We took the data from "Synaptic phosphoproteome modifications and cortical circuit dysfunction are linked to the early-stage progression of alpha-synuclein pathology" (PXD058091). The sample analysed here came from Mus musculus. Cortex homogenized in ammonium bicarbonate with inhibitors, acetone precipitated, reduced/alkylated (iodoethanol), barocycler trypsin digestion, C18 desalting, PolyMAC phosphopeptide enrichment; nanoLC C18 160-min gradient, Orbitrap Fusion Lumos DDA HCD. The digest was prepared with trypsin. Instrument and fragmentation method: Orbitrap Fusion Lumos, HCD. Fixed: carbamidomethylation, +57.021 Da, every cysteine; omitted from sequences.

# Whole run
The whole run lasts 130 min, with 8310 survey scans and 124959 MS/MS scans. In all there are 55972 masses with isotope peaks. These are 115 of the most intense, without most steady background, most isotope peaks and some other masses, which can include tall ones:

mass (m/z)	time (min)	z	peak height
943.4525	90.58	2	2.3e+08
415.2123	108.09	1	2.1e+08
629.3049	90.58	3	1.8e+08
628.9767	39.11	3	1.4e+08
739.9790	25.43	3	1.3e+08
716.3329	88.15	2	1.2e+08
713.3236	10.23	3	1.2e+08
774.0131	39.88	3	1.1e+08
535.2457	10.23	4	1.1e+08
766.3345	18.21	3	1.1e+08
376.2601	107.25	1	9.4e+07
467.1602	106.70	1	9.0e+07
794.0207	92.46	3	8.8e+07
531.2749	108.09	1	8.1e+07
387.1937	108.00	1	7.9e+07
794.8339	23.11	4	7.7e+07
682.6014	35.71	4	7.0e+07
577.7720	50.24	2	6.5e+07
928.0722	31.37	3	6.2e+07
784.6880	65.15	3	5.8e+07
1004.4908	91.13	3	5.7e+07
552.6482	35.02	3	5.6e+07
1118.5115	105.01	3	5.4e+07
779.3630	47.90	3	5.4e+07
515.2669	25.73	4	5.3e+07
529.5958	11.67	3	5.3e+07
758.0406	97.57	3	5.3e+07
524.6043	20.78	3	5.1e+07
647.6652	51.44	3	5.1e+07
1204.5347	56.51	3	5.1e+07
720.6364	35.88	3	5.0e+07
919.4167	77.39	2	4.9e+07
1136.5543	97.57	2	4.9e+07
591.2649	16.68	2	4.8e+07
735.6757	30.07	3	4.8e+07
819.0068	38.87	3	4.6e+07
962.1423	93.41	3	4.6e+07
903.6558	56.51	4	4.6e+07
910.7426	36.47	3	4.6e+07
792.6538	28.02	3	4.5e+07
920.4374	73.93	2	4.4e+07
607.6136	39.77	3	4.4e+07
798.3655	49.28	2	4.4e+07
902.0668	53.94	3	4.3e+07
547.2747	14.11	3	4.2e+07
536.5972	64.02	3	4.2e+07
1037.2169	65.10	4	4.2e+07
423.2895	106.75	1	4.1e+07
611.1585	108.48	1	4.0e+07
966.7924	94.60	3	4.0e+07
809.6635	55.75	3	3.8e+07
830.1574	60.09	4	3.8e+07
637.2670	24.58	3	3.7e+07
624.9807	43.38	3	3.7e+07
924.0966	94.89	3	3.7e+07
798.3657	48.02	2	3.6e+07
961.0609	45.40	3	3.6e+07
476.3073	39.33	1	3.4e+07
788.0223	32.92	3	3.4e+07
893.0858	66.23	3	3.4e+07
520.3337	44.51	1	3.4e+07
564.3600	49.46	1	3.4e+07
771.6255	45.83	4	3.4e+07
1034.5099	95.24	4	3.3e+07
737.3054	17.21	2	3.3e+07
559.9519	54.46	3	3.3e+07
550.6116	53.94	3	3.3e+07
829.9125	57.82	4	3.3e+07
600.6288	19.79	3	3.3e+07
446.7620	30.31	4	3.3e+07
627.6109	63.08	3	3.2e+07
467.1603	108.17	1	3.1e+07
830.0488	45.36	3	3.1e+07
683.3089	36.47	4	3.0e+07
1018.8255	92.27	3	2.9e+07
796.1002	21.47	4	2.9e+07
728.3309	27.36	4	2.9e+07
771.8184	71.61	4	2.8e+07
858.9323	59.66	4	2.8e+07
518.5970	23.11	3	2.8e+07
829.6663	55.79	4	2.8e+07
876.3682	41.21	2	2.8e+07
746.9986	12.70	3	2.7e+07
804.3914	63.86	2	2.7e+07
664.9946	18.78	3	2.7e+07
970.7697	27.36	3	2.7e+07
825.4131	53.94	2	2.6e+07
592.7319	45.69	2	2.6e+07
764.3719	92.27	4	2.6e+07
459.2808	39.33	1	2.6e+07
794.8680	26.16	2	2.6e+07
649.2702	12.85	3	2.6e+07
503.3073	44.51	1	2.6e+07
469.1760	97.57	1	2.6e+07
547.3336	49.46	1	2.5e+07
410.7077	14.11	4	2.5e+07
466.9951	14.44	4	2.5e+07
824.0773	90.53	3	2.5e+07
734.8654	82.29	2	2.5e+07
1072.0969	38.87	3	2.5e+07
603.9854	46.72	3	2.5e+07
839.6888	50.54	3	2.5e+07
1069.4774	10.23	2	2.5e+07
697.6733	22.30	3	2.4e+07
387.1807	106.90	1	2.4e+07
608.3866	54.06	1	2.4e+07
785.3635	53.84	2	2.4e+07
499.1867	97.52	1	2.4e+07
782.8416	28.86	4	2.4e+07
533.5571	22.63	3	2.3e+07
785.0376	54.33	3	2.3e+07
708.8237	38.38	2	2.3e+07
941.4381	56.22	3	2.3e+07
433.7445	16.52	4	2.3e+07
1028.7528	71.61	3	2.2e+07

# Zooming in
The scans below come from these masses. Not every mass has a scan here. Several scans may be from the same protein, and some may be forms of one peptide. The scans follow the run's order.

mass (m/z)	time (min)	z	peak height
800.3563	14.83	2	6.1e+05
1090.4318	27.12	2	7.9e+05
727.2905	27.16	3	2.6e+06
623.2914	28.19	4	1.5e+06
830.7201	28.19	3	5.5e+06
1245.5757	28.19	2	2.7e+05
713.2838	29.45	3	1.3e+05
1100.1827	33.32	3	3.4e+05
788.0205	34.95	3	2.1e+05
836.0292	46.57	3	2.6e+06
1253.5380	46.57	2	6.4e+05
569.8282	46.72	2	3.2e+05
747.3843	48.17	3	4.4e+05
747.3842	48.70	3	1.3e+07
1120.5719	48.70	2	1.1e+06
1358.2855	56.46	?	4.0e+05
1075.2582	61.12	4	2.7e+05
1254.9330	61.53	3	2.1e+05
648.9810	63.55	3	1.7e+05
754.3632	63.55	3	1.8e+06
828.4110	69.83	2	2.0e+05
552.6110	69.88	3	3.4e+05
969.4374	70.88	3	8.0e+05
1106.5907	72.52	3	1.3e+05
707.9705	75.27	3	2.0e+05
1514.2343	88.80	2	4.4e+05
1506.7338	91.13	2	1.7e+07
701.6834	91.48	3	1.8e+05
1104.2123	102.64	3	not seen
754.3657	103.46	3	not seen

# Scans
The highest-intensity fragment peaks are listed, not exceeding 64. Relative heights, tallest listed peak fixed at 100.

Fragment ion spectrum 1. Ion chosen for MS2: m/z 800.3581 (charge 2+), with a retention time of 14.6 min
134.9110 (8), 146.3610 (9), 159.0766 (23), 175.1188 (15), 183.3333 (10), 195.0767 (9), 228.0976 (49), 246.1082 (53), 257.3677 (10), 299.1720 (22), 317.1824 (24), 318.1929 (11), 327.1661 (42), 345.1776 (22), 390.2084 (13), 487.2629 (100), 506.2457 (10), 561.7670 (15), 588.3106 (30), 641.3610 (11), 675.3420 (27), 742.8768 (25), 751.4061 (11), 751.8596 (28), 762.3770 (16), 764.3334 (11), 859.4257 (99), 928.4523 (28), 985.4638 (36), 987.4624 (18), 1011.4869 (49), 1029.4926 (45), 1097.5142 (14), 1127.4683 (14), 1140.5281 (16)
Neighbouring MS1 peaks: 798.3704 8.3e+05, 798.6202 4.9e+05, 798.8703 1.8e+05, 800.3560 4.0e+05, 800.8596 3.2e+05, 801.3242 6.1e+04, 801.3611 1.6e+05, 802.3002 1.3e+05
Labelled peaks: 175.1188 (y1), 390.2084 (y4), 487.2629 (y5), 588.3106 (y6), 675.3420 (y7), 762.3770 (y8), 859.4257 (y9), 1127.4683 (y11), 159.0766 (b2), 246.1082 (b3), 345.1776 (b4), 928.4523 (y10-H3PO4), 1029.4926 (y11-H3PO4), 228.0976 (b3-H2O), 327.1661 (b4-H2O), 317.1824 (a4)
Peptide call: TGSVQTS[+79.9663]PSSTPGTGR - 0.98
Source protein: Regulating synaptic membrane exocytosis protein 2 (Rims2, Q9EQZ7)

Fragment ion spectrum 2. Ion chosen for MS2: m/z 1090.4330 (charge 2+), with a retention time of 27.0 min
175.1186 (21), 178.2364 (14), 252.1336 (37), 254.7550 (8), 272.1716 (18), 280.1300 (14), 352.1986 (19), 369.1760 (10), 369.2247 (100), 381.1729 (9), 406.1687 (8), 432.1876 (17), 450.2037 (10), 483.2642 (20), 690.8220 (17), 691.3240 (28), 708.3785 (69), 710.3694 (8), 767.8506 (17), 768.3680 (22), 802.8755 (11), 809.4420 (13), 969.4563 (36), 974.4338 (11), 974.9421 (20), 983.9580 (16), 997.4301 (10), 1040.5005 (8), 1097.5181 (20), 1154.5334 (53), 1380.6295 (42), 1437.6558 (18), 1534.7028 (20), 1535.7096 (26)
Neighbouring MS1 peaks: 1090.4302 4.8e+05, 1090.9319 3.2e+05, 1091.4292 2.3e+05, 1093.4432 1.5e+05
Labelled peaks: 175.1186 (y1), 272.1716 (y2), 369.2247 (y3), 483.2642 (y4), 708.3785 (y6), 969.4563 (y8), 1040.5005 (y9), 1097.5181 (y10), 1154.5334 (y11), 1380.6295 (y13), 690.8220 (y13 2+), 1437.6558 (y14), 1534.7028 (y15), 767.8506 (y15 2+), 352.1986 (y3-NH3), 280.1300 (b3-H3PO4), 381.1729 (b4-H3PO4), 252.1336 (internal-PGP), 1535.7096 (y15 isotope)
Peptide call: [+42.0106]-AS[+79.9663]PTS[+79.9663]PGPEGGACTPQNPPR - 0.90 or [+42.0106]-ASPT[+79.9663]S[+79.9663]PGPEGGACTPQNPPR - 0.05
The doubt is over which residue is modified.
Source protein: Isoform 2 of Ankyrin-2 (Ank2, Q8C8R3-2)

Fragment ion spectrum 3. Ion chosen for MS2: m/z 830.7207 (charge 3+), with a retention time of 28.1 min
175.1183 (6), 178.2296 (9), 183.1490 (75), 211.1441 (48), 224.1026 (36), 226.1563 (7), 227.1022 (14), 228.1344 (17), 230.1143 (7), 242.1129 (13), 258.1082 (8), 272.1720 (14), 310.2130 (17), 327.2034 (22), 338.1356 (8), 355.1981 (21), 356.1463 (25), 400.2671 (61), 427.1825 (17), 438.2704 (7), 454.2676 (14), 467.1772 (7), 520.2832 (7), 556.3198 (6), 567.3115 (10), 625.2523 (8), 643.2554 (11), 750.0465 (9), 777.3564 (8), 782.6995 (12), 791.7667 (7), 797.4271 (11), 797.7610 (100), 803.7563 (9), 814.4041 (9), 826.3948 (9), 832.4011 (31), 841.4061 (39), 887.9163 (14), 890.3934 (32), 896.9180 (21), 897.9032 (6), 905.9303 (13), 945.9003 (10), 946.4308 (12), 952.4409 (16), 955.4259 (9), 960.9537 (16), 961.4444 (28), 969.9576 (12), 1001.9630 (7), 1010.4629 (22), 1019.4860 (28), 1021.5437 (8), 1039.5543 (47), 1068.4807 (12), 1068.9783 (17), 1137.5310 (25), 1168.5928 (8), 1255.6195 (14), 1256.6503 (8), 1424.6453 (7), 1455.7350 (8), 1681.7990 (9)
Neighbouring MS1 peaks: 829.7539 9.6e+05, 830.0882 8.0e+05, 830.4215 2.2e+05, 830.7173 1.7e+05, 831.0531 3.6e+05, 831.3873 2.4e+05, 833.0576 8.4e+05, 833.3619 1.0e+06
Labelled peaks: 400.2671 (y3), 1424.6453 (y12), 890.3934 (y15 2+), 1068.4807 (y18 2+), 782.6995 (y20 3+), 242.1129 (b3), 355.1981 (b4), 454.2676 (b5), 556.3198 (y5-H3PO4), 814.4041 (y7-H3PO4), 1039.5543 (y9-H3PO4), 520.2832 (y9-H3PO4 2+), 1168.5928 (y10-H3PO4), 1255.6195 (y11-H3PO4), 1681.7990 (y15-H3PO4), 841.4061 (y15-H3PO4 2+), 905.9303 (y16-H3PO4 2+), 969.9576 (y17-H3PO4 2+), 1019.4860 (y18-H3PO4 2+), 224.1026 (b3-H2O), 327.2034 (a4), 310.2130 (internal-PIV), 338.1356 (internal-EPE-H2O), 356.1463 (internal-EPE), 427.1825 (internal-PEEA), 438.2704 (internal-PIVQ), 567.3115 (internal-PIVQE), 643.2554 (internal-PEEASE), 1068.9783 (y18 2+ isotope)
Peptide call: GSPIVQEPEEASEPKEESS[+79.9663]PRK - 0.90 or GSPIVQEPEEASEPKEES[+79.9663]SPRK - 0.05
The doubt is over which residue is modified.
Source protein: Ankyrin-2 (Ank2, Q8C8R3)

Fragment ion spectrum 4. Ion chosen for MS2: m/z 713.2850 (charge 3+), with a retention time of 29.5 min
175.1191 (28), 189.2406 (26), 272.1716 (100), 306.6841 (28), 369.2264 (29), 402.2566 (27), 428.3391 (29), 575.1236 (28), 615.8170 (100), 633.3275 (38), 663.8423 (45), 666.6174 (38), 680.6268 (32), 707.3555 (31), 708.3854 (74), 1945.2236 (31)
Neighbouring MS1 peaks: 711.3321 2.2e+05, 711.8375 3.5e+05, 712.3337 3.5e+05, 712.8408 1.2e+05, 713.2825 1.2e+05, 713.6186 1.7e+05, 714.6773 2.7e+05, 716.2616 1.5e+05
Labelled peaks: 175.1191 (y1), 272.1716 (y2), 369.2264 (y3), 708.3854 (y6), 680.6268 (parent-H3PO4 3+)
Peptide call: ASPTS[+79.9663]PGPEGGACT[+79.9663]PQNPPR - 0.20 or AS[+79.9663]PTSPGPEGGACT[+79.9663]PQNPPR - 0.20 or AS[+79.9663]PTS[+79.9663]PGPEGGACTPQNPPR - 0.10
The doubt is over which residue is modified.
Source protein: Isoform 2 of Ankyrin-2 (Ank2, Q8C8R3-2), if the peptide is right

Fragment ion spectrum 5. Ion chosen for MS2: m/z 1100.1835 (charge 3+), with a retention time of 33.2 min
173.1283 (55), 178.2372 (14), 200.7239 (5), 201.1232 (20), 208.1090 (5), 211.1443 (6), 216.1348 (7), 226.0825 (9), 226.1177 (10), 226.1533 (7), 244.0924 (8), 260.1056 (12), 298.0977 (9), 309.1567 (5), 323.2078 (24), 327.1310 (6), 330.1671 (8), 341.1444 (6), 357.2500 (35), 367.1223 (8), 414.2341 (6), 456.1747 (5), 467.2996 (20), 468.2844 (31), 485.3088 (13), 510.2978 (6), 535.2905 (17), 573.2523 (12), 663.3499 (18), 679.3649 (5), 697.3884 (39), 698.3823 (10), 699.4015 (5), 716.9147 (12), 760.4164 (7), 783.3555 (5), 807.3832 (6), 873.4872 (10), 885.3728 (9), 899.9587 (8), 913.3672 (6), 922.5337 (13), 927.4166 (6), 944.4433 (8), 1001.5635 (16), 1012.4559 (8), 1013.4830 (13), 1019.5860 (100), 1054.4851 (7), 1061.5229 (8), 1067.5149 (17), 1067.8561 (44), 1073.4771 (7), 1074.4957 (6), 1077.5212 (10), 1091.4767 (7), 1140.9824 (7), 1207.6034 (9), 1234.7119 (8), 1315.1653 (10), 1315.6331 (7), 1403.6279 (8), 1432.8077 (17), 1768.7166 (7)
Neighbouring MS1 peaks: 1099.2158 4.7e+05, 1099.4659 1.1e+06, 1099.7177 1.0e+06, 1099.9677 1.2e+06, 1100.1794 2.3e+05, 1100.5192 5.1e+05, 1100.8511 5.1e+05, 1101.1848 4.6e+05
Labelled peaks: 357.2500 (y3), 485.3088 (y4), 697.3884 (y6), 922.5337 (y8), 1019.5860 (y9), 510.2978 (y9 2+), 1234.7119 (y11), 1432.8077 (y13), 716.9147 (y13 2+), 201.1232 (b2), 330.1671 (b3), 573.2523 (b5), 467.2996 (y4-H2O), 468.2844 (y4-NH3), 899.9587 (y16-H3PO4 2+), 1207.6034 (y21-H3PO4 2+), 173.1283 (a2), 1067.5149 (parent-H3PO4 3+), 211.1443 (internal-PL), 216.1348 (internal-SK), 226.0825 (internal-EN-H2O), 226.1177 (internal-QP), 226.1533 (internal-KP), 244.0924 (internal-EN), 298.0977 (internal-CH), 323.2078 (internal-KPP), 341.1444 (internal-PDQ), 414.2341 (internal-PTSK), 535.2905 (internal-PPKPD), 663.3499 (internal-PPKPDQ), 1067.8561 (parent-H3PO4 3+ isotope)
Peptide call: SLENETLNKEEDCHS[+79.9663]PTSKPPKPDQPLK - 0.85
Source protein: Eukaryotic translation initiation factor 4B (Eif4b, Q8BGD9)

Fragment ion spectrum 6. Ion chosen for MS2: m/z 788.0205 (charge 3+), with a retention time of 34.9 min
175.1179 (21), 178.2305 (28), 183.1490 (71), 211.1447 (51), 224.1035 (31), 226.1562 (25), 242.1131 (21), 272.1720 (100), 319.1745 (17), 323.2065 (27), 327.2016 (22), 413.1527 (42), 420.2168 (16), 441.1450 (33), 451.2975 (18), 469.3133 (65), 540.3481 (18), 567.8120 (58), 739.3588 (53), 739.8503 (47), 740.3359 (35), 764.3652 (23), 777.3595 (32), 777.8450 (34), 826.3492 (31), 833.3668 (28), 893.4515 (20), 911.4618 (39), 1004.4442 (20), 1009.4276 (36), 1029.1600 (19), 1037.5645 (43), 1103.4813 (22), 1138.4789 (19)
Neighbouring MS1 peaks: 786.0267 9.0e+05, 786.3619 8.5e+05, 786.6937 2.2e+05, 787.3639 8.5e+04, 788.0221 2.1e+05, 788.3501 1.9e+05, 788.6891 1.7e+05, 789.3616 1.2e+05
Compared with scan 3, this peptide measures about 128.10 Da lighter. Recurring here: that scan's b3. Moved by the same mass, divided by the ion's charge: scan 3's y3 to 272.1720 (y2 here), y15 2+ to 826.3492 (y14 2+ here), y18 2+ to 1004.4442 (y17 2+ here).
Labelled peaks: 175.1179 (y1), 272.1720 (y2), 1009.4276 (y8), 1138.4789 (y9), 826.3492 (y14 2+), 1004.4442 (y17 2+), 242.1131 (b3), 911.4618 (y8-H3PO4), 777.3595 (y14-H3PO4 2+), 224.1035 (b3-H2O)
Peptide call: GSPIVQEPEEASEPKEESS[+79.9663]PR - 0.70 or GSPIVQEPEEASEPKEES[+79.9663]SPR - 0.20
The doubt is over which residue is modified.
Source protein: Ankyrin-2 (Ank2, Q8C8R3)

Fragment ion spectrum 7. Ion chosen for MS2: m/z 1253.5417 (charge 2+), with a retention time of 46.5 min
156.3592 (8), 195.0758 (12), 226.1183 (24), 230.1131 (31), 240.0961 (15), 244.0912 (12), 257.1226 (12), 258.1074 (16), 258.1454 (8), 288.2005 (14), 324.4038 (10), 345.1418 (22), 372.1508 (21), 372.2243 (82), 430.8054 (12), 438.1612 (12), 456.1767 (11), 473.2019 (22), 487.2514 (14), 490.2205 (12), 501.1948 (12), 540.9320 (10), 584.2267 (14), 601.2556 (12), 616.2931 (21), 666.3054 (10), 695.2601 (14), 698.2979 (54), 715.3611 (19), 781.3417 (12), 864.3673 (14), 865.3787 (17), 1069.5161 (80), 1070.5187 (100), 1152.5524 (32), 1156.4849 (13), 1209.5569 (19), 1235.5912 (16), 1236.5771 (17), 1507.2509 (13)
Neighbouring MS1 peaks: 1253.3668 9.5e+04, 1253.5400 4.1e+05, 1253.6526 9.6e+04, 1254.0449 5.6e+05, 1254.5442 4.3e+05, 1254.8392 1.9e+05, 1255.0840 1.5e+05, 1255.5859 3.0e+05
Labelled peaks: 372.2243 (y3), 487.2514 (y4), 616.2931 (y5), 715.3611 (y6), 1069.5161 (y10), 230.1131 (b2), 345.1418 (b3), 473.2019 (b4), 601.2556 (b5), 258.1454 (y2-NH3), 1152.5524 (y11-H3PO4), 456.1767 (b4-NH3), 584.2267 (b5-NH3), 226.1183 (internal-PQ), 240.0961 (internal-QE-H2O), 244.0912 (internal-QD), 257.1226 (internal-QQ), 258.1074 (internal-QE), 372.1508 (internal-QDQ), 501.1948 (internal-DQQE), 1070.5187 (y10 isotope)
Peptide call: TQDQQEYYVTT[+79.9663]PGAEVEDPQK - 0.90
Source protein: Ankyrin-2 (Ank2, Q8C8R3)

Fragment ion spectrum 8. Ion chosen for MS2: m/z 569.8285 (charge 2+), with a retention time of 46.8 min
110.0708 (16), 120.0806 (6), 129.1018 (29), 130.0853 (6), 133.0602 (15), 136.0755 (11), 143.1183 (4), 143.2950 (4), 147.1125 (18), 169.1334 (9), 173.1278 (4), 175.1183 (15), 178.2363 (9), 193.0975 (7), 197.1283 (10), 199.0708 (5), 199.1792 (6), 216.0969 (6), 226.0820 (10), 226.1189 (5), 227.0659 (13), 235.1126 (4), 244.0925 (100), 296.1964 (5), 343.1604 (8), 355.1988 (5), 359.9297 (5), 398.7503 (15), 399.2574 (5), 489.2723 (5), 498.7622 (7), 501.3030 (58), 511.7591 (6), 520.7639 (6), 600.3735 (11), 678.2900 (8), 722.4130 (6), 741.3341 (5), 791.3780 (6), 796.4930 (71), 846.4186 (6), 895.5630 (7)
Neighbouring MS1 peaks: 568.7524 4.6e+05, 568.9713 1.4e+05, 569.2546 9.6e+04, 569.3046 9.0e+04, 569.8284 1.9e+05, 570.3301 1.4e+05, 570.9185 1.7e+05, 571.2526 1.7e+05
Labelled peaks: 147.1125 (y1), 501.3030 (y5), 600.3735 (y6), 796.4930 (y8), 398.7503 (y8 2+), 895.5630 (y9), 244.0925 (b2), 343.1604 (b3), 129.1018 (y1-H2O), 130.0853 (y1-NH3), 226.0820 (b2-H2O), 227.0659 (b2-NH3), 216.0969 (a2), 169.1334 (internal-VP-CO), 197.1283 (internal-VP), 296.1964 (internal-VPV), 355.1988 (internal-PGSL)
Peptide call: DQVPVVPGSLK - 0.99
Source protein: Microtubule-associated protein 6 (Map6, Q7TSJ2)

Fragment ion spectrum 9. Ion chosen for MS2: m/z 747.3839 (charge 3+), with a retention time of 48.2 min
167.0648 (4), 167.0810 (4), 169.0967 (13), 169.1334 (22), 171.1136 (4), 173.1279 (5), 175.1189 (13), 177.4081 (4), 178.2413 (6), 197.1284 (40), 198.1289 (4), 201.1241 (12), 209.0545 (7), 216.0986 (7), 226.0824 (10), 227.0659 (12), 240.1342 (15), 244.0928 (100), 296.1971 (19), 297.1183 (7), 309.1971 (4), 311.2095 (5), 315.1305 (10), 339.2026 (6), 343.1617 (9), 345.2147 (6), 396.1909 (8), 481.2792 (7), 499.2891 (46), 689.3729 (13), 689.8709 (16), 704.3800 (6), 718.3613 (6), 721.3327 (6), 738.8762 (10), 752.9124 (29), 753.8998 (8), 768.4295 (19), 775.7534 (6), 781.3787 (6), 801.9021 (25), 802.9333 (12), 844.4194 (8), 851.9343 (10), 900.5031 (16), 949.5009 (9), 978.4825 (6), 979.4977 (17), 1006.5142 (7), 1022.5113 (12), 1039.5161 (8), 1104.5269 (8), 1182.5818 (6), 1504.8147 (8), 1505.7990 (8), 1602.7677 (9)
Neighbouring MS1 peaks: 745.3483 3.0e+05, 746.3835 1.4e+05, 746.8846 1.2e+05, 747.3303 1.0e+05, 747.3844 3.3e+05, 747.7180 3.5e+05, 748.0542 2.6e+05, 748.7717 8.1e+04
Relative to scan 8, this peptide measures about 1101.49 Da heavier. The peaks in common include that scan's b2 and b3. Moved by the same mass, divided by the ion's charge: scan 8's y8 2+ to 949.5009 (y19 2+ here).
Labelled peaks: 345.2147 (y3), 499.2891 (y5), 768.4295 (y8), 801.9021 (y16 2+), 949.5009 (y19 2+), 244.0928 (b2), 343.1617 (b3), 481.2792 (y5-H2O), 704.3800 (y15-H3PO4 2+), 1504.8147 (y16-H3PO4), 752.9124 (y16-H3PO4 2+), 900.5031 (y19-H3PO4 2+), 226.0824 (b2-H2O), 227.0659 (b2-NH3), 216.0986 (a2), 169.0967 (internal-AP), 169.1334 (internal-VP-CO), 173.1279 (internal-SL-CO), 197.1284 (internal-VP), 201.1241 (internal-SL), 296.1971 (internal-VPV)
Peptide call: DQVPVVPGSLKGQS[+79.9663]PTAPGPTK - 0.85
Source protein: Microtubule-associated protein 6 (Map6, Q7TSJ2)

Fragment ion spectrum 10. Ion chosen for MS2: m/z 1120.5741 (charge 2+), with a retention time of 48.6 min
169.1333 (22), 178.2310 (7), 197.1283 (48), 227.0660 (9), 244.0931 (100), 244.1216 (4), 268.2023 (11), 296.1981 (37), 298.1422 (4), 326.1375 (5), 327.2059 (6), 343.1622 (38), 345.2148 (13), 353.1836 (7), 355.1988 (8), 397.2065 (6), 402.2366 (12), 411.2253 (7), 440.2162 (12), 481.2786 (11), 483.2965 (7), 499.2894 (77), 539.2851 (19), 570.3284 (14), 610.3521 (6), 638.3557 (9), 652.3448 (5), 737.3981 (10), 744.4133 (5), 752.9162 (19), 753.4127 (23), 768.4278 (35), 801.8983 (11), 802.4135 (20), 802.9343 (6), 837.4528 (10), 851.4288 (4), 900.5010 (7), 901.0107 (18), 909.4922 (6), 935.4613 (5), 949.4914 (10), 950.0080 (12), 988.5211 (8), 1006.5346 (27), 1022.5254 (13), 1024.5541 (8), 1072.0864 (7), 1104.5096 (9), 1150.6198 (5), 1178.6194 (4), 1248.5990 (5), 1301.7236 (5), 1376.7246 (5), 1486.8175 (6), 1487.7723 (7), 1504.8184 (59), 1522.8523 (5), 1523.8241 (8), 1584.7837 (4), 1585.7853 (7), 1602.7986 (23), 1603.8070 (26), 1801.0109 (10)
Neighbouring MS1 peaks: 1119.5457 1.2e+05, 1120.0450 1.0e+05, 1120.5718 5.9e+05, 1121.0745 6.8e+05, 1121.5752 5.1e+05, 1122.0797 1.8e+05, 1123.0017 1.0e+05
The same neutral mass as scan 9, at another charge and at about the same time. The peaks in common include that scan's b2, b3, y3, y5, y8, y16 2+ and y19 2+.
Labelled peaks: 345.2148 (y3), 402.2366 (y4), 499.2894 (y5), 570.3284 (y6), 768.4278 (y8), 1248.5990 (y12), 1602.7986 (y16), 801.8983 (y16 2+), 851.4288 (y17 2+), 949.4914 (y19 2+), 244.0931 (b2), 343.1622 (b3), 440.2162 (b4), 539.2851 (b5), 638.3557 (b6), 327.2059 (y3-H2O), 481.2786 (y5-H2O), 837.4528 (y9-H3PO4), 1022.5254 (y11-H3PO4), 1150.6198 (y12-H3PO4), 1504.8184 (y16-H3PO4), 1584.7837 (y16-H2O), 1585.7853 (y16-NH3), 752.9162 (y16-H3PO4 2+), 900.5010 (y19-H3PO4 2+), 227.0660 (b2-NH3), 326.1375 (b3-NH3), 169.1333 (internal-VP-CO), 197.1283 (internal-VP), 296.1981 (internal-VPV), 353.1836 (internal-PGPT), 355.1988 (internal-PGSL), 483.2965 (internal-PGSLK), 753.4127 (y16-H3PO4 2+ isotope), 1603.8070 (y16 isotope)
Peptide call: DQVPVVPGSLKGQS[+79.9663]PTAPGPTK - 0.99
Source protein: Microtubule-associated protein 6 (Map6, Q7TSJ2)

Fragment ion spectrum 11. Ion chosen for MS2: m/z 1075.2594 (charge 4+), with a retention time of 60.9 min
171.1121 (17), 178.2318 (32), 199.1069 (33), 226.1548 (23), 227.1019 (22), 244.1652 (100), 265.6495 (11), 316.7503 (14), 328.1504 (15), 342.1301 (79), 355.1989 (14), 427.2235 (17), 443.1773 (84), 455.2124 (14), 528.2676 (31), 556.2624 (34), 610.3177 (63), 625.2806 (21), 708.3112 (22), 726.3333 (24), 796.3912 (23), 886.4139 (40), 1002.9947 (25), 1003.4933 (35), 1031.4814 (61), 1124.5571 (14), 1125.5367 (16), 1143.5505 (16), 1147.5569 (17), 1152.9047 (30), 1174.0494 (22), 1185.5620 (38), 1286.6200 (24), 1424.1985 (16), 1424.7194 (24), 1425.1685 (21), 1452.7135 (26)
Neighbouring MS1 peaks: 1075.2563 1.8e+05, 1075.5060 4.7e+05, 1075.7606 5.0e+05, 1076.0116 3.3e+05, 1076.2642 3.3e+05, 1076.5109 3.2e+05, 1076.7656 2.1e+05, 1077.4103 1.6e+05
Labelled peaks: 244.1652 (y2), 886.4139 (y8), 1452.7135 (y13), 1185.5620 (y32 3+), 199.1069 (b2), 328.1504 (b3), 443.1773 (b4), 556.2624 (b5), 1125.5367 (b21 2+), 226.1548 (y2-H2O), 355.1989 (y3-H2O), 1124.5571 (y21-H3PO4 2+), 1424.1985 (y26-H3PO4 2+), 625.2806 (b6-H2O), 726.3333 (b7-H2O), 171.1121 (a2), 528.2676 (a5), 227.1019 (internal-PE), 342.1301 (internal-PED), 455.2124 (internal-PEDI), 610.3177 (internal-PPEGTK)
Peptide call: TPEDISTPPEGTKPCLQTPVTSERGS[+79.9663]PIVQEPEEASEPK - 0.60 or TPEDISTPPEGTKPCLQTPVTS[+79.9663]ERGSPIVQEPEEASEPK - 0.15 or TPEDISTPPEGTKPCLQTPVT[+79.9663]SERGSPIVQEPEEASEPK - 0.10 or TPEDISTPPEGTKPCLQT[+79.9663]PVTSERGSPIVQEPEEASEPK - 0.05
The doubt is over which residue is modified.
Source protein: Ankyrin-2 (Ank2, Q8C8R3)

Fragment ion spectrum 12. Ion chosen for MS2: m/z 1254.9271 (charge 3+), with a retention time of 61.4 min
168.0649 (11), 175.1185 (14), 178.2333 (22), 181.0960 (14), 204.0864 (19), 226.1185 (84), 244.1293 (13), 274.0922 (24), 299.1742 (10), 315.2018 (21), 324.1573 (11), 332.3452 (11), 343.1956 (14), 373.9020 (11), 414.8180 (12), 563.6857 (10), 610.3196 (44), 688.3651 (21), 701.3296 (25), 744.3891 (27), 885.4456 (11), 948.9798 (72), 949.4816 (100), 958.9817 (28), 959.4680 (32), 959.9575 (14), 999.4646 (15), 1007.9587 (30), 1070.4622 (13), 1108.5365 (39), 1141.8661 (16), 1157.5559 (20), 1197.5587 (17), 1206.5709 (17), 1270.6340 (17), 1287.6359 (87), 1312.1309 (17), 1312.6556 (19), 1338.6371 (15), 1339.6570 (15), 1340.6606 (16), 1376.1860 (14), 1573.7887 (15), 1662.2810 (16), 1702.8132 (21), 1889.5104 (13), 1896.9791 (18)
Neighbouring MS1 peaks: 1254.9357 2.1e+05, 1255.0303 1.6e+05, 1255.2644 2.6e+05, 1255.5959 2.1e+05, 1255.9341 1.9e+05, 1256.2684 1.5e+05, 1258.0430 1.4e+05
Labelled peaks: 175.1185 (y1), 688.3651 (y6), 1287.6359 (y11), 1573.7887 (y14), 1702.8132 (y15), 1896.9791 (y17), 948.9798 (y17 2+), 1662.2810 (y29 2+), 1197.5587 (y32 3+), 244.1293 (b3), 343.1956 (b4), 1270.6340 (y11-NH3), 226.1185 (b3-H2O), 315.2018 (a4), 324.1573 (internal-PPE), 610.3196 (internal-PPEGTK), 701.3296 (internal-PDSLCK), 949.4816 (y17 2+ isotope)
Peptide call: ATAVPDSLCKT[+79.9663]PEDISTPPEGTKPCLQTPVTSER - 0.65 or ATAVPDSLCKTPEDIST[+79.9663]PPEGTKPCLQTPVTSER - 0.10 or ATAVPDS[+79.9663]LCKTPEDISTPPEGTKPCLQTPVTSER - 0.10 or ATAVPDSLCKTPEDIS[+79.9663]TPPEGTKPCLQTPVTSER - 0.05
The doubt is over which residue is modified.
Source protein: Ankyrin-2 (Ank2, Q8C8R3)

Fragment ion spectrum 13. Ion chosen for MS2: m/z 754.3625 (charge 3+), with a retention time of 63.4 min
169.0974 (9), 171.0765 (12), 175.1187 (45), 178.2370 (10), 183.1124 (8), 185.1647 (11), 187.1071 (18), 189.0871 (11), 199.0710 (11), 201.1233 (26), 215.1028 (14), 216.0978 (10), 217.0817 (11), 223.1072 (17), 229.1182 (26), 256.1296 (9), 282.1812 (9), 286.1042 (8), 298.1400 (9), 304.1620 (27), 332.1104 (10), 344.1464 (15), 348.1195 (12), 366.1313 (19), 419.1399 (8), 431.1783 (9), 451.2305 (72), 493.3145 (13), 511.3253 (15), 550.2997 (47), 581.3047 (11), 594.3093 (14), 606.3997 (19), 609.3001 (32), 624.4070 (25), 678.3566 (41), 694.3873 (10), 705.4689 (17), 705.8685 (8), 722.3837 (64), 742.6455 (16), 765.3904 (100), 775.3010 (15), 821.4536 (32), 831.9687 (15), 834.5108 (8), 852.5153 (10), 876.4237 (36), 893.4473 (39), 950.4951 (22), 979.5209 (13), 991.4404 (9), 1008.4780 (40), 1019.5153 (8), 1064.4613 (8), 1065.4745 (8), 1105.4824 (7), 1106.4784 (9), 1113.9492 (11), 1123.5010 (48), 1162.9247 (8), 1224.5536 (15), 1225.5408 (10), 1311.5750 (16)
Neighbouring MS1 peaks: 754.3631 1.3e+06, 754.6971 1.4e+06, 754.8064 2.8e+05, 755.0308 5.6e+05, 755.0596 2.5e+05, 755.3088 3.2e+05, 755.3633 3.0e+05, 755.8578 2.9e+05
Labelled peaks: 175.1187 (y1), 304.1620 (y2), 451.2305 (y3), 550.2997 (y4), 678.3566 (y5), 765.3904 (y6), 893.4473 (y7), 1008.4780 (y8), 1123.5010 (y9), 1224.5536 (y10), 1311.5750 (y11), 876.4237 (y15 2+), 609.3001 (b5), 722.3837 (b6), 821.4536 (b7), 950.4951 (b8), 991.4404 (y8-NH3), 1105.4824 (y9-H2O), 1106.4784 (y9-NH3), 511.3253 (b5-H3PO4), 624.4070 (b6-H3PO4), 852.5153 (b8-H3PO4), 1019.5153 (b9-H2O), 581.3047 (a5), 694.3873 (a6), 171.0765 (internal-ST-H2O), 189.0871 (internal-ST), 199.0710 (internal-ES-H2O), 201.1233 (internal-VE-CO), 216.0978 (internal-QS), 217.0817 (internal-ES), 229.1182 (internal-VE), 332.1104 (internal-TDD), 419.1399 (internal-STDD)
Peptide call: KTS[+79.9663]LVIVESTDDQSQVFER - 0.50 or KT[+79.9663]SLVIVESTDDQSQVFER - 0.45
The doubt is over which residue is modified.
Source protein: Ankyrin-2 (Ank2, Q8C8R3)

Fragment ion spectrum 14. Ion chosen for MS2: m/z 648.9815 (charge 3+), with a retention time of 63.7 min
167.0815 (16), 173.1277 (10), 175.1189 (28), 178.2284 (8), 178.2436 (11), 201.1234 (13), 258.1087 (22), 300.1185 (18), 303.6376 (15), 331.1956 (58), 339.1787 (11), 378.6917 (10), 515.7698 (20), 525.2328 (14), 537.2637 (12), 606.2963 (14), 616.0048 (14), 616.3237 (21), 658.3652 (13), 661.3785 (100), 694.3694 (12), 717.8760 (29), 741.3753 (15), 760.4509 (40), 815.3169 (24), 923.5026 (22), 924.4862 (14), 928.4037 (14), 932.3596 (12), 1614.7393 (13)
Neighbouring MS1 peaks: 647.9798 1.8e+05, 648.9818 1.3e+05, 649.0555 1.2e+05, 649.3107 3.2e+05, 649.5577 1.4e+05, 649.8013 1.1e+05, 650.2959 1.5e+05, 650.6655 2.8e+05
Labelled peaks: 175.1189 (y1), 661.3785 (y6), 331.1956 (y6 2+), 760.4509 (y7), 923.5026 (y8), 717.8760 (y13 2+), 300.1185 (b3-H3PO4), 616.3237 (parent-H3PO4 3+)
Peptide call: TES[+79.9663]LPSAQQYVPFGGKR - 0.45 or T[+79.9663]ESLPSAQQYVPFGGKR - 0.40
The doubt is over which residue is modified.
Source protein: Rho guanine nucleotide exchange factor TIAM1 (Tiam1, Q60610)

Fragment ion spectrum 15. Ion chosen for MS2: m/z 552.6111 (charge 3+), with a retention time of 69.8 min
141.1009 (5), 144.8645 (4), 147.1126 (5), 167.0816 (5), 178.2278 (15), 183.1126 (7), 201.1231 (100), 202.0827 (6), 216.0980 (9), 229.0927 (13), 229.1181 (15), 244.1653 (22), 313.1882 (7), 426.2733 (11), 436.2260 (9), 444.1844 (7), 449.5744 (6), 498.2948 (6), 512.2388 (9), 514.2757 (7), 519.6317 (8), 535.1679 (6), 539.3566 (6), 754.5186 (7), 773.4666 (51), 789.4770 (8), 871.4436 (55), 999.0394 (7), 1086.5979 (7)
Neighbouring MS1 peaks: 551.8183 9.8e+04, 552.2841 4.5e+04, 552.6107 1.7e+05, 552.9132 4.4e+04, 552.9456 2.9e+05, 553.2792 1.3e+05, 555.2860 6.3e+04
Labelled peaks: 147.1126 (y1), 244.1653 (y2), 871.4436 (y7), 436.2260 (y7 2+), 229.1181 (b2), 313.1882 (y3-H3PO4), 426.2733 (y4-H3PO4), 539.3566 (y5-H3PO4), 773.4666 (y7-H3PO4), 201.1231 (a2), 216.0980 (internal-TN), 229.0927 (internal-NN), 444.1844 (internal-TNNN)
Peptide call: DLTNNNIPHLLS[+79.9663]PK - 0.99
Source protein: Cyclin-dependent kinase-like 5 (Cdkl5, Q3UTQ8)

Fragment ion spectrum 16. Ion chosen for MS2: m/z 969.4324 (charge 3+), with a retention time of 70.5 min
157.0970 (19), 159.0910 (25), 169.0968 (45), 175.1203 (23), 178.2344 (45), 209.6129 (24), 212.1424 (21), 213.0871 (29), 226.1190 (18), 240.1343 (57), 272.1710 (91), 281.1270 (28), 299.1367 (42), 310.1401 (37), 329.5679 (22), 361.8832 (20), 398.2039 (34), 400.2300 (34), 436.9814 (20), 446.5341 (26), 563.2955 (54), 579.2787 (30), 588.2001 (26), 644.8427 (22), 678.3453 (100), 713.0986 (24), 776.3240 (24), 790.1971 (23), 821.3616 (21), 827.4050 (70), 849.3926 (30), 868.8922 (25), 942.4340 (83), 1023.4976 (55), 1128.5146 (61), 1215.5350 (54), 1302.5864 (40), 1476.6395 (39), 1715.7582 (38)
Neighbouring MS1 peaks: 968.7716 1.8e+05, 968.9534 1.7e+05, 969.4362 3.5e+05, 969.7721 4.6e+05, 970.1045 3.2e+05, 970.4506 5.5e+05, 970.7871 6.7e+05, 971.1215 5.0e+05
Labelled peaks: 175.1203 (y1), 272.1710 (y2), 400.2300 (y3), 563.2955 (y4), 827.4050 (y6), 942.4340 (y7), 1128.5146 (y8), 1215.5350 (y9), 1302.5864 (y10), 1476.6395 (y12), 1715.7582 (y15), 849.3926 (y15-H2O 2+), 299.1367 (b4-H2O), 398.2039 (b5-H2O), 169.0968 (internal-PA), 226.1190 (internal-QP), 240.1343 (internal-PAA), 159.0910 (immonium W)
Peptide call: AASSVPET[+79.9663]PTAVPAASSSSWDTYYQPR - 0.35 or AASS[+79.9663]VPETPTAVPAASSSSWDTYYQPR - 0.25 or AAS[+79.9663]SVPETPTAVPAASSSSWDTYYQPR - 0.20 or AASSVPETPT[+79.9663]AVPAASSSSWDTYYQPR - 0.10
The doubt is over which residue is modified.
Source protein: Phosphatidylserine lipase ABHD16A (Abhd16a, Q9Z1Q2)

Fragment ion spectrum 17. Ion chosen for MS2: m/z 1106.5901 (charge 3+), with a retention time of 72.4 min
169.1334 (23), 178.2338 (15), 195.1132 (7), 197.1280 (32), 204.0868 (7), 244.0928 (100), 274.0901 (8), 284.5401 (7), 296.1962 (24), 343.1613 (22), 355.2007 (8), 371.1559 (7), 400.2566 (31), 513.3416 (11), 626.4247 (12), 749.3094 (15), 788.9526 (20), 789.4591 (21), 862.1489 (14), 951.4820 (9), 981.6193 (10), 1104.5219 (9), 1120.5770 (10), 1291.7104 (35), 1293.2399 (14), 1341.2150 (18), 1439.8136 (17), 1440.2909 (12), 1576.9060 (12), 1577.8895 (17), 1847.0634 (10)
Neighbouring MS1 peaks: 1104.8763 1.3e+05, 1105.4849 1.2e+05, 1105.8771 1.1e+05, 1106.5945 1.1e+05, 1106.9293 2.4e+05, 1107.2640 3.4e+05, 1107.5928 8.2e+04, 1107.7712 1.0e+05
Relative to scan 10, this peptide measures about 1077.61 Da heavier. Recurring here: that scan's b2 and b3. Moved by the same mass: scan 10's y5 to 1576.9060 (y16 here).
Labelled peaks: 400.2566 (y4), 513.3416 (y5), 626.4247 (y6), 981.6193 (y10), 1576.9060 (y16), 788.9526 (y16 2+), 244.0928 (b2), 343.1613 (b3), 1291.7104 (y27-H3PO4 2+), 169.1334 (internal-VP-CO), 197.1280 (internal-VP), 296.1962 (internal-VPV), 355.2007 (internal-PGSL), 789.4591 (y16 2+ isotope)
Peptide call: DQVPVVPGSLKGQS[+79.9663]PTAPGPTKDQGAVLLGPVK - 0.65 or DQVPVVPGS[+79.9663]LKGQSPTAPGPTKDQGAVLLGPVK - 0.15 or DQVPVVPGSLKGQSPT[+79.9663]APGPTKDQGAVLLGPVK - 0.05
The doubt is over which residue is modified.
Source protein: Microtubule-associated protein 6 (Map6, Q7TSJ2)

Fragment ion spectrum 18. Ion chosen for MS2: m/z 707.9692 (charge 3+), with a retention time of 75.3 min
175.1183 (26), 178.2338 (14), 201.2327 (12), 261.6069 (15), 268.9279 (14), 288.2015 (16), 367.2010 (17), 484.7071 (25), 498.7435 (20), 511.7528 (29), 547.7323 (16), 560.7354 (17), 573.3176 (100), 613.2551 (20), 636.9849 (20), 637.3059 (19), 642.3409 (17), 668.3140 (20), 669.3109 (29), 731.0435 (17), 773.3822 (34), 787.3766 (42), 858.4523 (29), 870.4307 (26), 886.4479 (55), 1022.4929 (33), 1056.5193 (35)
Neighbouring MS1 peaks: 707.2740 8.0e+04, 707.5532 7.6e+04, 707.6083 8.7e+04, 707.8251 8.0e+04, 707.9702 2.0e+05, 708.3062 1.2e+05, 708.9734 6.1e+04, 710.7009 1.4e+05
Labelled peaks: 175.1183 (y1), 288.2015 (y2), 573.3176 (y5), 484.7071 (y8 2+), 787.3766 (b7), 886.4479 (b8), 642.3409 (y6-H3PO4), 773.3822 (y7-H3PO4), 870.4307 (y8-H3PO4), 1056.5193 (b10-H3PO4), 858.4523 (a8)
Peptide call: MDRPSISVTS[+79.9663]PMS[+79.9663]PGMLR - 0.75 or MDRPSISVT[+79.9663]SPMS[+79.9663]PGMLR - 0.15
The doubt is over which residue is modified.
Source protein: Regulating synaptic membrane exocytosis protein 2 (Rims2, Q9EQZ7)

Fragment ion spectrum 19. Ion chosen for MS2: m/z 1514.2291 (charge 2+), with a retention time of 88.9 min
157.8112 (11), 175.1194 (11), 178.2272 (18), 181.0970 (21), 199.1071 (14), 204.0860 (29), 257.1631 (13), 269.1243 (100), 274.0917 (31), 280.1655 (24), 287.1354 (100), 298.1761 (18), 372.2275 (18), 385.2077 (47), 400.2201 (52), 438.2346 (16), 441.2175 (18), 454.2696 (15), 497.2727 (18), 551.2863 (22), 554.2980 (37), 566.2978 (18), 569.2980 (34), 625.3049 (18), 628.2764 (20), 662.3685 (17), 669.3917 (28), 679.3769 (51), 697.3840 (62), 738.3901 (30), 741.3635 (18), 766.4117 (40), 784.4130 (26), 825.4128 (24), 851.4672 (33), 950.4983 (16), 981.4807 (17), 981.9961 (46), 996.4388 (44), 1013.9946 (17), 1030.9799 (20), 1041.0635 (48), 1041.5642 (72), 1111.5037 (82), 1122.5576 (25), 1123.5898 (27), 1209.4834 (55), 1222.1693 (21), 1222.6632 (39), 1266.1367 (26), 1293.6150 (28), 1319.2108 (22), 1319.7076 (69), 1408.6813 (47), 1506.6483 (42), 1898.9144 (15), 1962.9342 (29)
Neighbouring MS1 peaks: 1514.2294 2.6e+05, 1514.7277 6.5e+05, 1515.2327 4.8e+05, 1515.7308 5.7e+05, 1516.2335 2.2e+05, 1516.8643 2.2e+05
Labelled peaks: 1209.4834 (y10), 1506.6483 (y13), 287.1354 (b3), 400.2201 (b4), 497.2727 (b5), 697.3840 (b7), 784.4130 (b8), 1111.5037 (y10-H3PO4), 1408.6813 (y13-H3PO4), 981.4807 (y18-H3PO4 2+), 269.1243 (b3-H2O), 679.3769 (b7-H2O), 766.4117 (b8-H2O), 950.4983 (b10-H2O), 372.2275 (a4), 669.3917 (a7), 280.1655 (internal-PTV-H2O), 298.1761 (internal-PTV), 385.2077 (internal-PTVS), 441.2175 (internal-PPVM[+15.9949]), 554.2980 (internal-PPVM[+15.9949]I), 625.3049 (internal-PSPPVM[+15.9949])
Peptide call: GTQLPTVSPSPPVM[+15.9949]IPTVPHT[+79.9663]EYIEGSP - 0.75 or GTQLPTVSPSPPVM[+15.9949]IPTVPHTEYIEGS[+79.9663]P - 0.15
The doubt is over which residue is modified.
Source protein: Microtubule-associated protein 6 (Map6, Q7TSJ2)

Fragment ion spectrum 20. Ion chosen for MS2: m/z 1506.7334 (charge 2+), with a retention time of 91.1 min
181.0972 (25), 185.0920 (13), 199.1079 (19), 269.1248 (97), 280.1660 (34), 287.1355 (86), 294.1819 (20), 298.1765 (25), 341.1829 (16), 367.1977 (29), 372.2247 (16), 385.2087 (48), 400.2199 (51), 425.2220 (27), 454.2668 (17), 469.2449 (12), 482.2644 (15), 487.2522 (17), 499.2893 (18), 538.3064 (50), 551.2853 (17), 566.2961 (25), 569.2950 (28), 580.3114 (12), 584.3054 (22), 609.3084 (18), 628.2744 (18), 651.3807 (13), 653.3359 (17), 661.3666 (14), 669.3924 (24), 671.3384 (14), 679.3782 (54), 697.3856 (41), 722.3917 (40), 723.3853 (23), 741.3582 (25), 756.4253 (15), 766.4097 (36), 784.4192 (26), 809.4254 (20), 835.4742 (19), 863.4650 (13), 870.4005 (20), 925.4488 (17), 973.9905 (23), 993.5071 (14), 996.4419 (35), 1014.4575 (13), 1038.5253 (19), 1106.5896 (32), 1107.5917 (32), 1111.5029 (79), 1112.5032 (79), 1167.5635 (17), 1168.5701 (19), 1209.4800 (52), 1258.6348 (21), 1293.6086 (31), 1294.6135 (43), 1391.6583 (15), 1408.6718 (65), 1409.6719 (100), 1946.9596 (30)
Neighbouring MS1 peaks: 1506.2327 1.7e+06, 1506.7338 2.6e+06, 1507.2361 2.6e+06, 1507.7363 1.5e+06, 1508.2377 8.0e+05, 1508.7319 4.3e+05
Labelled peaks: 1209.4800 (y10), 287.1355 (b3), 400.2199 (b4), 697.3856 (b7), 784.4192 (b8), 185.0920 (y2-H2O), 1014.4575 (y9-H3PO4), 1111.5029 (y10-H3PO4), 1408.6718 (y13-H3PO4), 269.1248 (b3-H2O), 580.3114 (b6-H2O), 679.3782 (b7-H2O), 766.4097 (b8-H2O), 863.4650 (b9-H2O), 372.2247 (a4), 669.3924 (a7), 756.4253 (a8), 280.1660 (internal-PTV-H2O), 294.1819 (internal-PPV), 298.1765 (internal-PTV), 385.2087 (internal-PTVS), 425.2220 (internal-PPVM), 538.3064 (internal-PPVMI), 569.2950 (internal-PTVSPS), 609.3084 (internal-PSPPVM), 1112.5032 (y10-H3PO4 isotope), 1409.6719 (y13-H3PO4 isotope)
Peptide call: GTQLPTVSPSPPVMIPTVPHT[+79.9663]EYIEGSP at M+1 - 0.50 or GTQLPTVSPSPPVMIPTVPHTEYIEGS[+79.9663]P at M+1 - 0.40
The doubt is over which residue is modified.
Source protein: Microtubule-associated protein 6 (Map6, Q7TSJ2)

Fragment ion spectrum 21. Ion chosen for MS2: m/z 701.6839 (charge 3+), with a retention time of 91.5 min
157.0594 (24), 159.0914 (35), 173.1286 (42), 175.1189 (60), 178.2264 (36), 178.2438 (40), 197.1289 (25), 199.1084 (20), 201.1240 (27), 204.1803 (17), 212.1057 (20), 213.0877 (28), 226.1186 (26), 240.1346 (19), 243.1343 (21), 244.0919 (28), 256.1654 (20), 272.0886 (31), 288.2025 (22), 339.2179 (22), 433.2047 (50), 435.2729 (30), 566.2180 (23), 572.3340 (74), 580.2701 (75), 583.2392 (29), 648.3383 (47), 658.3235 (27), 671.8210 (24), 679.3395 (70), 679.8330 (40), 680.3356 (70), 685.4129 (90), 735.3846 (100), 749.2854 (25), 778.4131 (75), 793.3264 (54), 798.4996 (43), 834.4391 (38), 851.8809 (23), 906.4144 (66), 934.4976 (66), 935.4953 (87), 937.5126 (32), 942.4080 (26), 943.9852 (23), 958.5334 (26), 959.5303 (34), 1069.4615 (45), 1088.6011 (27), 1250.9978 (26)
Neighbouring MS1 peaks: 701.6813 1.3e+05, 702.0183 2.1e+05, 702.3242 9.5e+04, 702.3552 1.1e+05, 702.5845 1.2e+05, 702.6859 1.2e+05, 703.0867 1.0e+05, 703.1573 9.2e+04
Labelled peaks: 175.1189 (y1), 648.3383 (y6), 735.3846 (y7), 834.4391 (y8), 935.4953 (y9), 793.3264 (b7), 906.4144 (b8), 1069.4615 (b9), 339.2179 (b3-H3PO4), 256.1654 (internal-ALA)
Peptide call: RLS[+79.9663]PGSDIYVTVSSMALAR - 0.90 or RLSPGS[+79.9663]DIYVTVSSMALAR - 0.10
The doubt is over which residue is modified.
Source protein: Signal-induced proliferation-associated 1-like protein 1 (Sipa1l1, Q8C0T5)
Further peaks fit a co-eluting peptide: GMSLNLEPDNVGVVVFGNDK (3+, m/z 702.02): 433.2047 (y4), 580.2701 (y5), 679.3395 (y6), 778.4131 (y7), 934.4976 (y9)

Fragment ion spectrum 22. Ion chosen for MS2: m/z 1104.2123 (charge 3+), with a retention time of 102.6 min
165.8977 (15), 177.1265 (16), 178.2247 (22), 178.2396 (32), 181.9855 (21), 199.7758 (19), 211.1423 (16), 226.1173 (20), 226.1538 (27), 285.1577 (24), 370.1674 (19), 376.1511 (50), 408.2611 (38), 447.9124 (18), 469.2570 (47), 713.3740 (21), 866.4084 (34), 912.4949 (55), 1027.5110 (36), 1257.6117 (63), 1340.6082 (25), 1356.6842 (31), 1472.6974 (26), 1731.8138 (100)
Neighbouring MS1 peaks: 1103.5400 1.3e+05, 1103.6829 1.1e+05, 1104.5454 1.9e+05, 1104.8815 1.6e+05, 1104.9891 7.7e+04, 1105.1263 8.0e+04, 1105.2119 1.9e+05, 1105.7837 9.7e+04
Labelled peaks: 469.2570 (y3), 912.4949 (y7), 1027.5110 (y8), 1257.6117 (y10), 1356.6842 (y11), 1731.8138 (y14), 866.4084 (y14 2+), 211.1423 (b2), 408.2611 (b4-H3PO4), 226.1538 (internal-PK), 285.1577 (internal-LGN), 376.1511 (internal-PYD)
Peptide call: LPKS[+79.9663]PPYTAFLGNLPYDVTEDSIKDFFR - 0.80 or LPKSPPYT[+79.9663]AFLGNLPYDVTEDSIKDFFR - 0.05
The doubt is over which residue is modified.
Source protein: Eukaryotic translation initiation factor 4B (Eif4b, Q8BGD9)

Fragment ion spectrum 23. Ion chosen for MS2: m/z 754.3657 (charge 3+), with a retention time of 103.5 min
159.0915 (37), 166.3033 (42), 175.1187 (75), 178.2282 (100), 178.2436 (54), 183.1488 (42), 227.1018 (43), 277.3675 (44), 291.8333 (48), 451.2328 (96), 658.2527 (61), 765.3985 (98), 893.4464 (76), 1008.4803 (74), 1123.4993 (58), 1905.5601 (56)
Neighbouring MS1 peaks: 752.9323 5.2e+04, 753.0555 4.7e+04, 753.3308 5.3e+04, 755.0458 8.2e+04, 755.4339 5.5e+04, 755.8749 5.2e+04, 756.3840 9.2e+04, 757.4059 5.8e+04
Labelled peaks: 175.1187 (y1), 451.2328 (y3), 765.3985 (y6), 893.4464 (y7), 1008.4803 (y8), 1123.4993 (y9)
Peptide call: KTS[+79.9663]LVIVESTDDQSQVFER - 0.45 or KT[+79.9663]SLVIVESTDDQSQVFER - 0.30 or KTSLVIVES[+79.9663]TDDQSQVFER - 0.10
The doubt is over which residue is modified.
Source protein: Ankyrin-2 (Ank2, Q8C8R3)

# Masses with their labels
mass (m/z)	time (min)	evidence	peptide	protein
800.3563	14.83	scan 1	TGSVQTS[+79.9663]PSSTPGTGR	Rims2
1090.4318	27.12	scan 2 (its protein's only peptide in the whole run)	[+42.0106]-AS[+79.9663]PTS[+79.9663]PGPEGGACTPQNPPR (site uncertain)	Ank2 (rests on one peptide)
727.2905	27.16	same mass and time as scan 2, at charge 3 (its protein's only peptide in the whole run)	[+42.0106]-AS[+79.9663]PTS[+79.9663]PGPEGGACTPQNPPR (site uncertain)	Ank2 (rests on one peptide)
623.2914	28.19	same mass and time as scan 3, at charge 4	GSPIVQEPEEASEPKEESS[+79.9663]PRK (site uncertain)	Ank2
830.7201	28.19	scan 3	GSPIVQEPEEASEPKEESS[+79.9663]PRK (site uncertain)	Ank2
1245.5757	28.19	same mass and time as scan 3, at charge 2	GSPIVQEPEEASEPKEESS[+79.9663]PRK (site uncertain)	Ank2
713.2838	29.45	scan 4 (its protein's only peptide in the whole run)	ASPTS[+79.9663]PGPEGGACT[+79.9663]PQNPPR (only a guess)	Ank2, if the peptide is right (rests on one peptide)
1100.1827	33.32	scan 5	SLENETLNKEEDCHS[+79.9663]PTSKPPKPDQPLK	Eif4b
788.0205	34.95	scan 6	GSPIVQEPEEASEPKEESS[+79.9663]PR (site uncertain)	Ank2
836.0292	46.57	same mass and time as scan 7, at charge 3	TQDQQEYYVTT[+79.9663]PGAEVEDPQK	Ank2
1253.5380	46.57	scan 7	TQDQQEYYVTT[+79.9663]PGAEVEDPQK	Ank2
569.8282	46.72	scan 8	DQVPVVPGSLK	Map6
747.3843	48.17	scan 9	DQVPVVPGSLKGQS[+79.9663]PTAPGPTK	Map6
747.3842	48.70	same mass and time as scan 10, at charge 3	DQVPVVPGSLKGQS[+79.9663]PTAPGPTK	Map6
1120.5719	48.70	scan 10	DQVPVVPGSLKGQS[+79.9663]PTAPGPTK	Map6
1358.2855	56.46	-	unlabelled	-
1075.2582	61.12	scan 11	TPEDISTPPEGTKPCLQTPVTSERGS[+79.9663]PIVQEPEEASEPK (site uncertain)	Ank2
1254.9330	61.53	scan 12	ATAVPDSLCKT[+79.9663]PEDISTPPEGTKPCLQTPVTSER (site uncertain)	Ank2
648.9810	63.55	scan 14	TES[+79.9663]LPSAQQYVPFGGKR (site uncertain)	Tiam1
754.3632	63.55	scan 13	KTS[+79.9663]LVIVESTDDQSQVFER (site uncertain)	Ank2
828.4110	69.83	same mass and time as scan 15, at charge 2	DLTNNNIPHLLS[+79.9663]PK	Cdkl5
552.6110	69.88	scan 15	DLTNNNIPHLLS[+79.9663]PK	Cdkl5
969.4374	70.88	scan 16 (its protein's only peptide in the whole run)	AASSVPET[+79.9663]PTAVPAASSSSWDTYYQPR (site uncertain)	Abhd16a (rests on one peptide)
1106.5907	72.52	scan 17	DQVPVVPGSLKGQS[+79.9663]PTAPGPTKDQGAVLLGPVK (site uncertain)	Map6
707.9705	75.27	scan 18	MDRPSISVTS[+79.9663]PMS[+79.9663]PGMLR (site uncertain)	Rims2
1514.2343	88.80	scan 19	GTQLPTVSPSPPVM[+15.9949]IPTVPHT[+79.9663]EYIEGSP (site uncertain)	Map6
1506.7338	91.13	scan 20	GTQLPTVSPSPPVMIPTVPHT[+79.9663]EYIEGSP at M+1 (site uncertain)	Map6
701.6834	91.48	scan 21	RLS[+79.9663]PGSDIYVTVSSMALAR (site uncertain)	Sipa1l1
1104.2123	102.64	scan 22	LPKS[+79.9663]PPYTAFLGNLPYDVTEDSIKDFFR (site uncertain)	Eif4b
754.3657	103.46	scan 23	KTS[+79.9663]LVIVESTDDQSQVFER (site uncertain)	Ank2

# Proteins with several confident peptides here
- Scans 1 and 18: 2 peptides of Regulating synaptic membrane exocytosis protein 2 (Rims2, Q9EQZ7). These scans cover residues 791-808 and 1089-1104 of its 1530 residues.
- Scans 3, 6, 7, 11, 12, 13 and 23: 6 peptides of Ankyrin-2 (Ank2, Q8C8R3). These scans cover residues 3708-3802 of its 3898 residues.
- Scans 5 and 22: 2 peptides of Eukaryotic translation initiation factor 4B (Eif4b, Q8BGD9). These scans cover residues 90-117 and 445-472 of its 611 residues.
- Scans 8, 9, 10, 17, 19 and 20: 4 peptides of Microtubule-associated protein 6 (Map6, Q7TSJ2). These scans cover residues 619-651 and 879-906 of its 906 residues.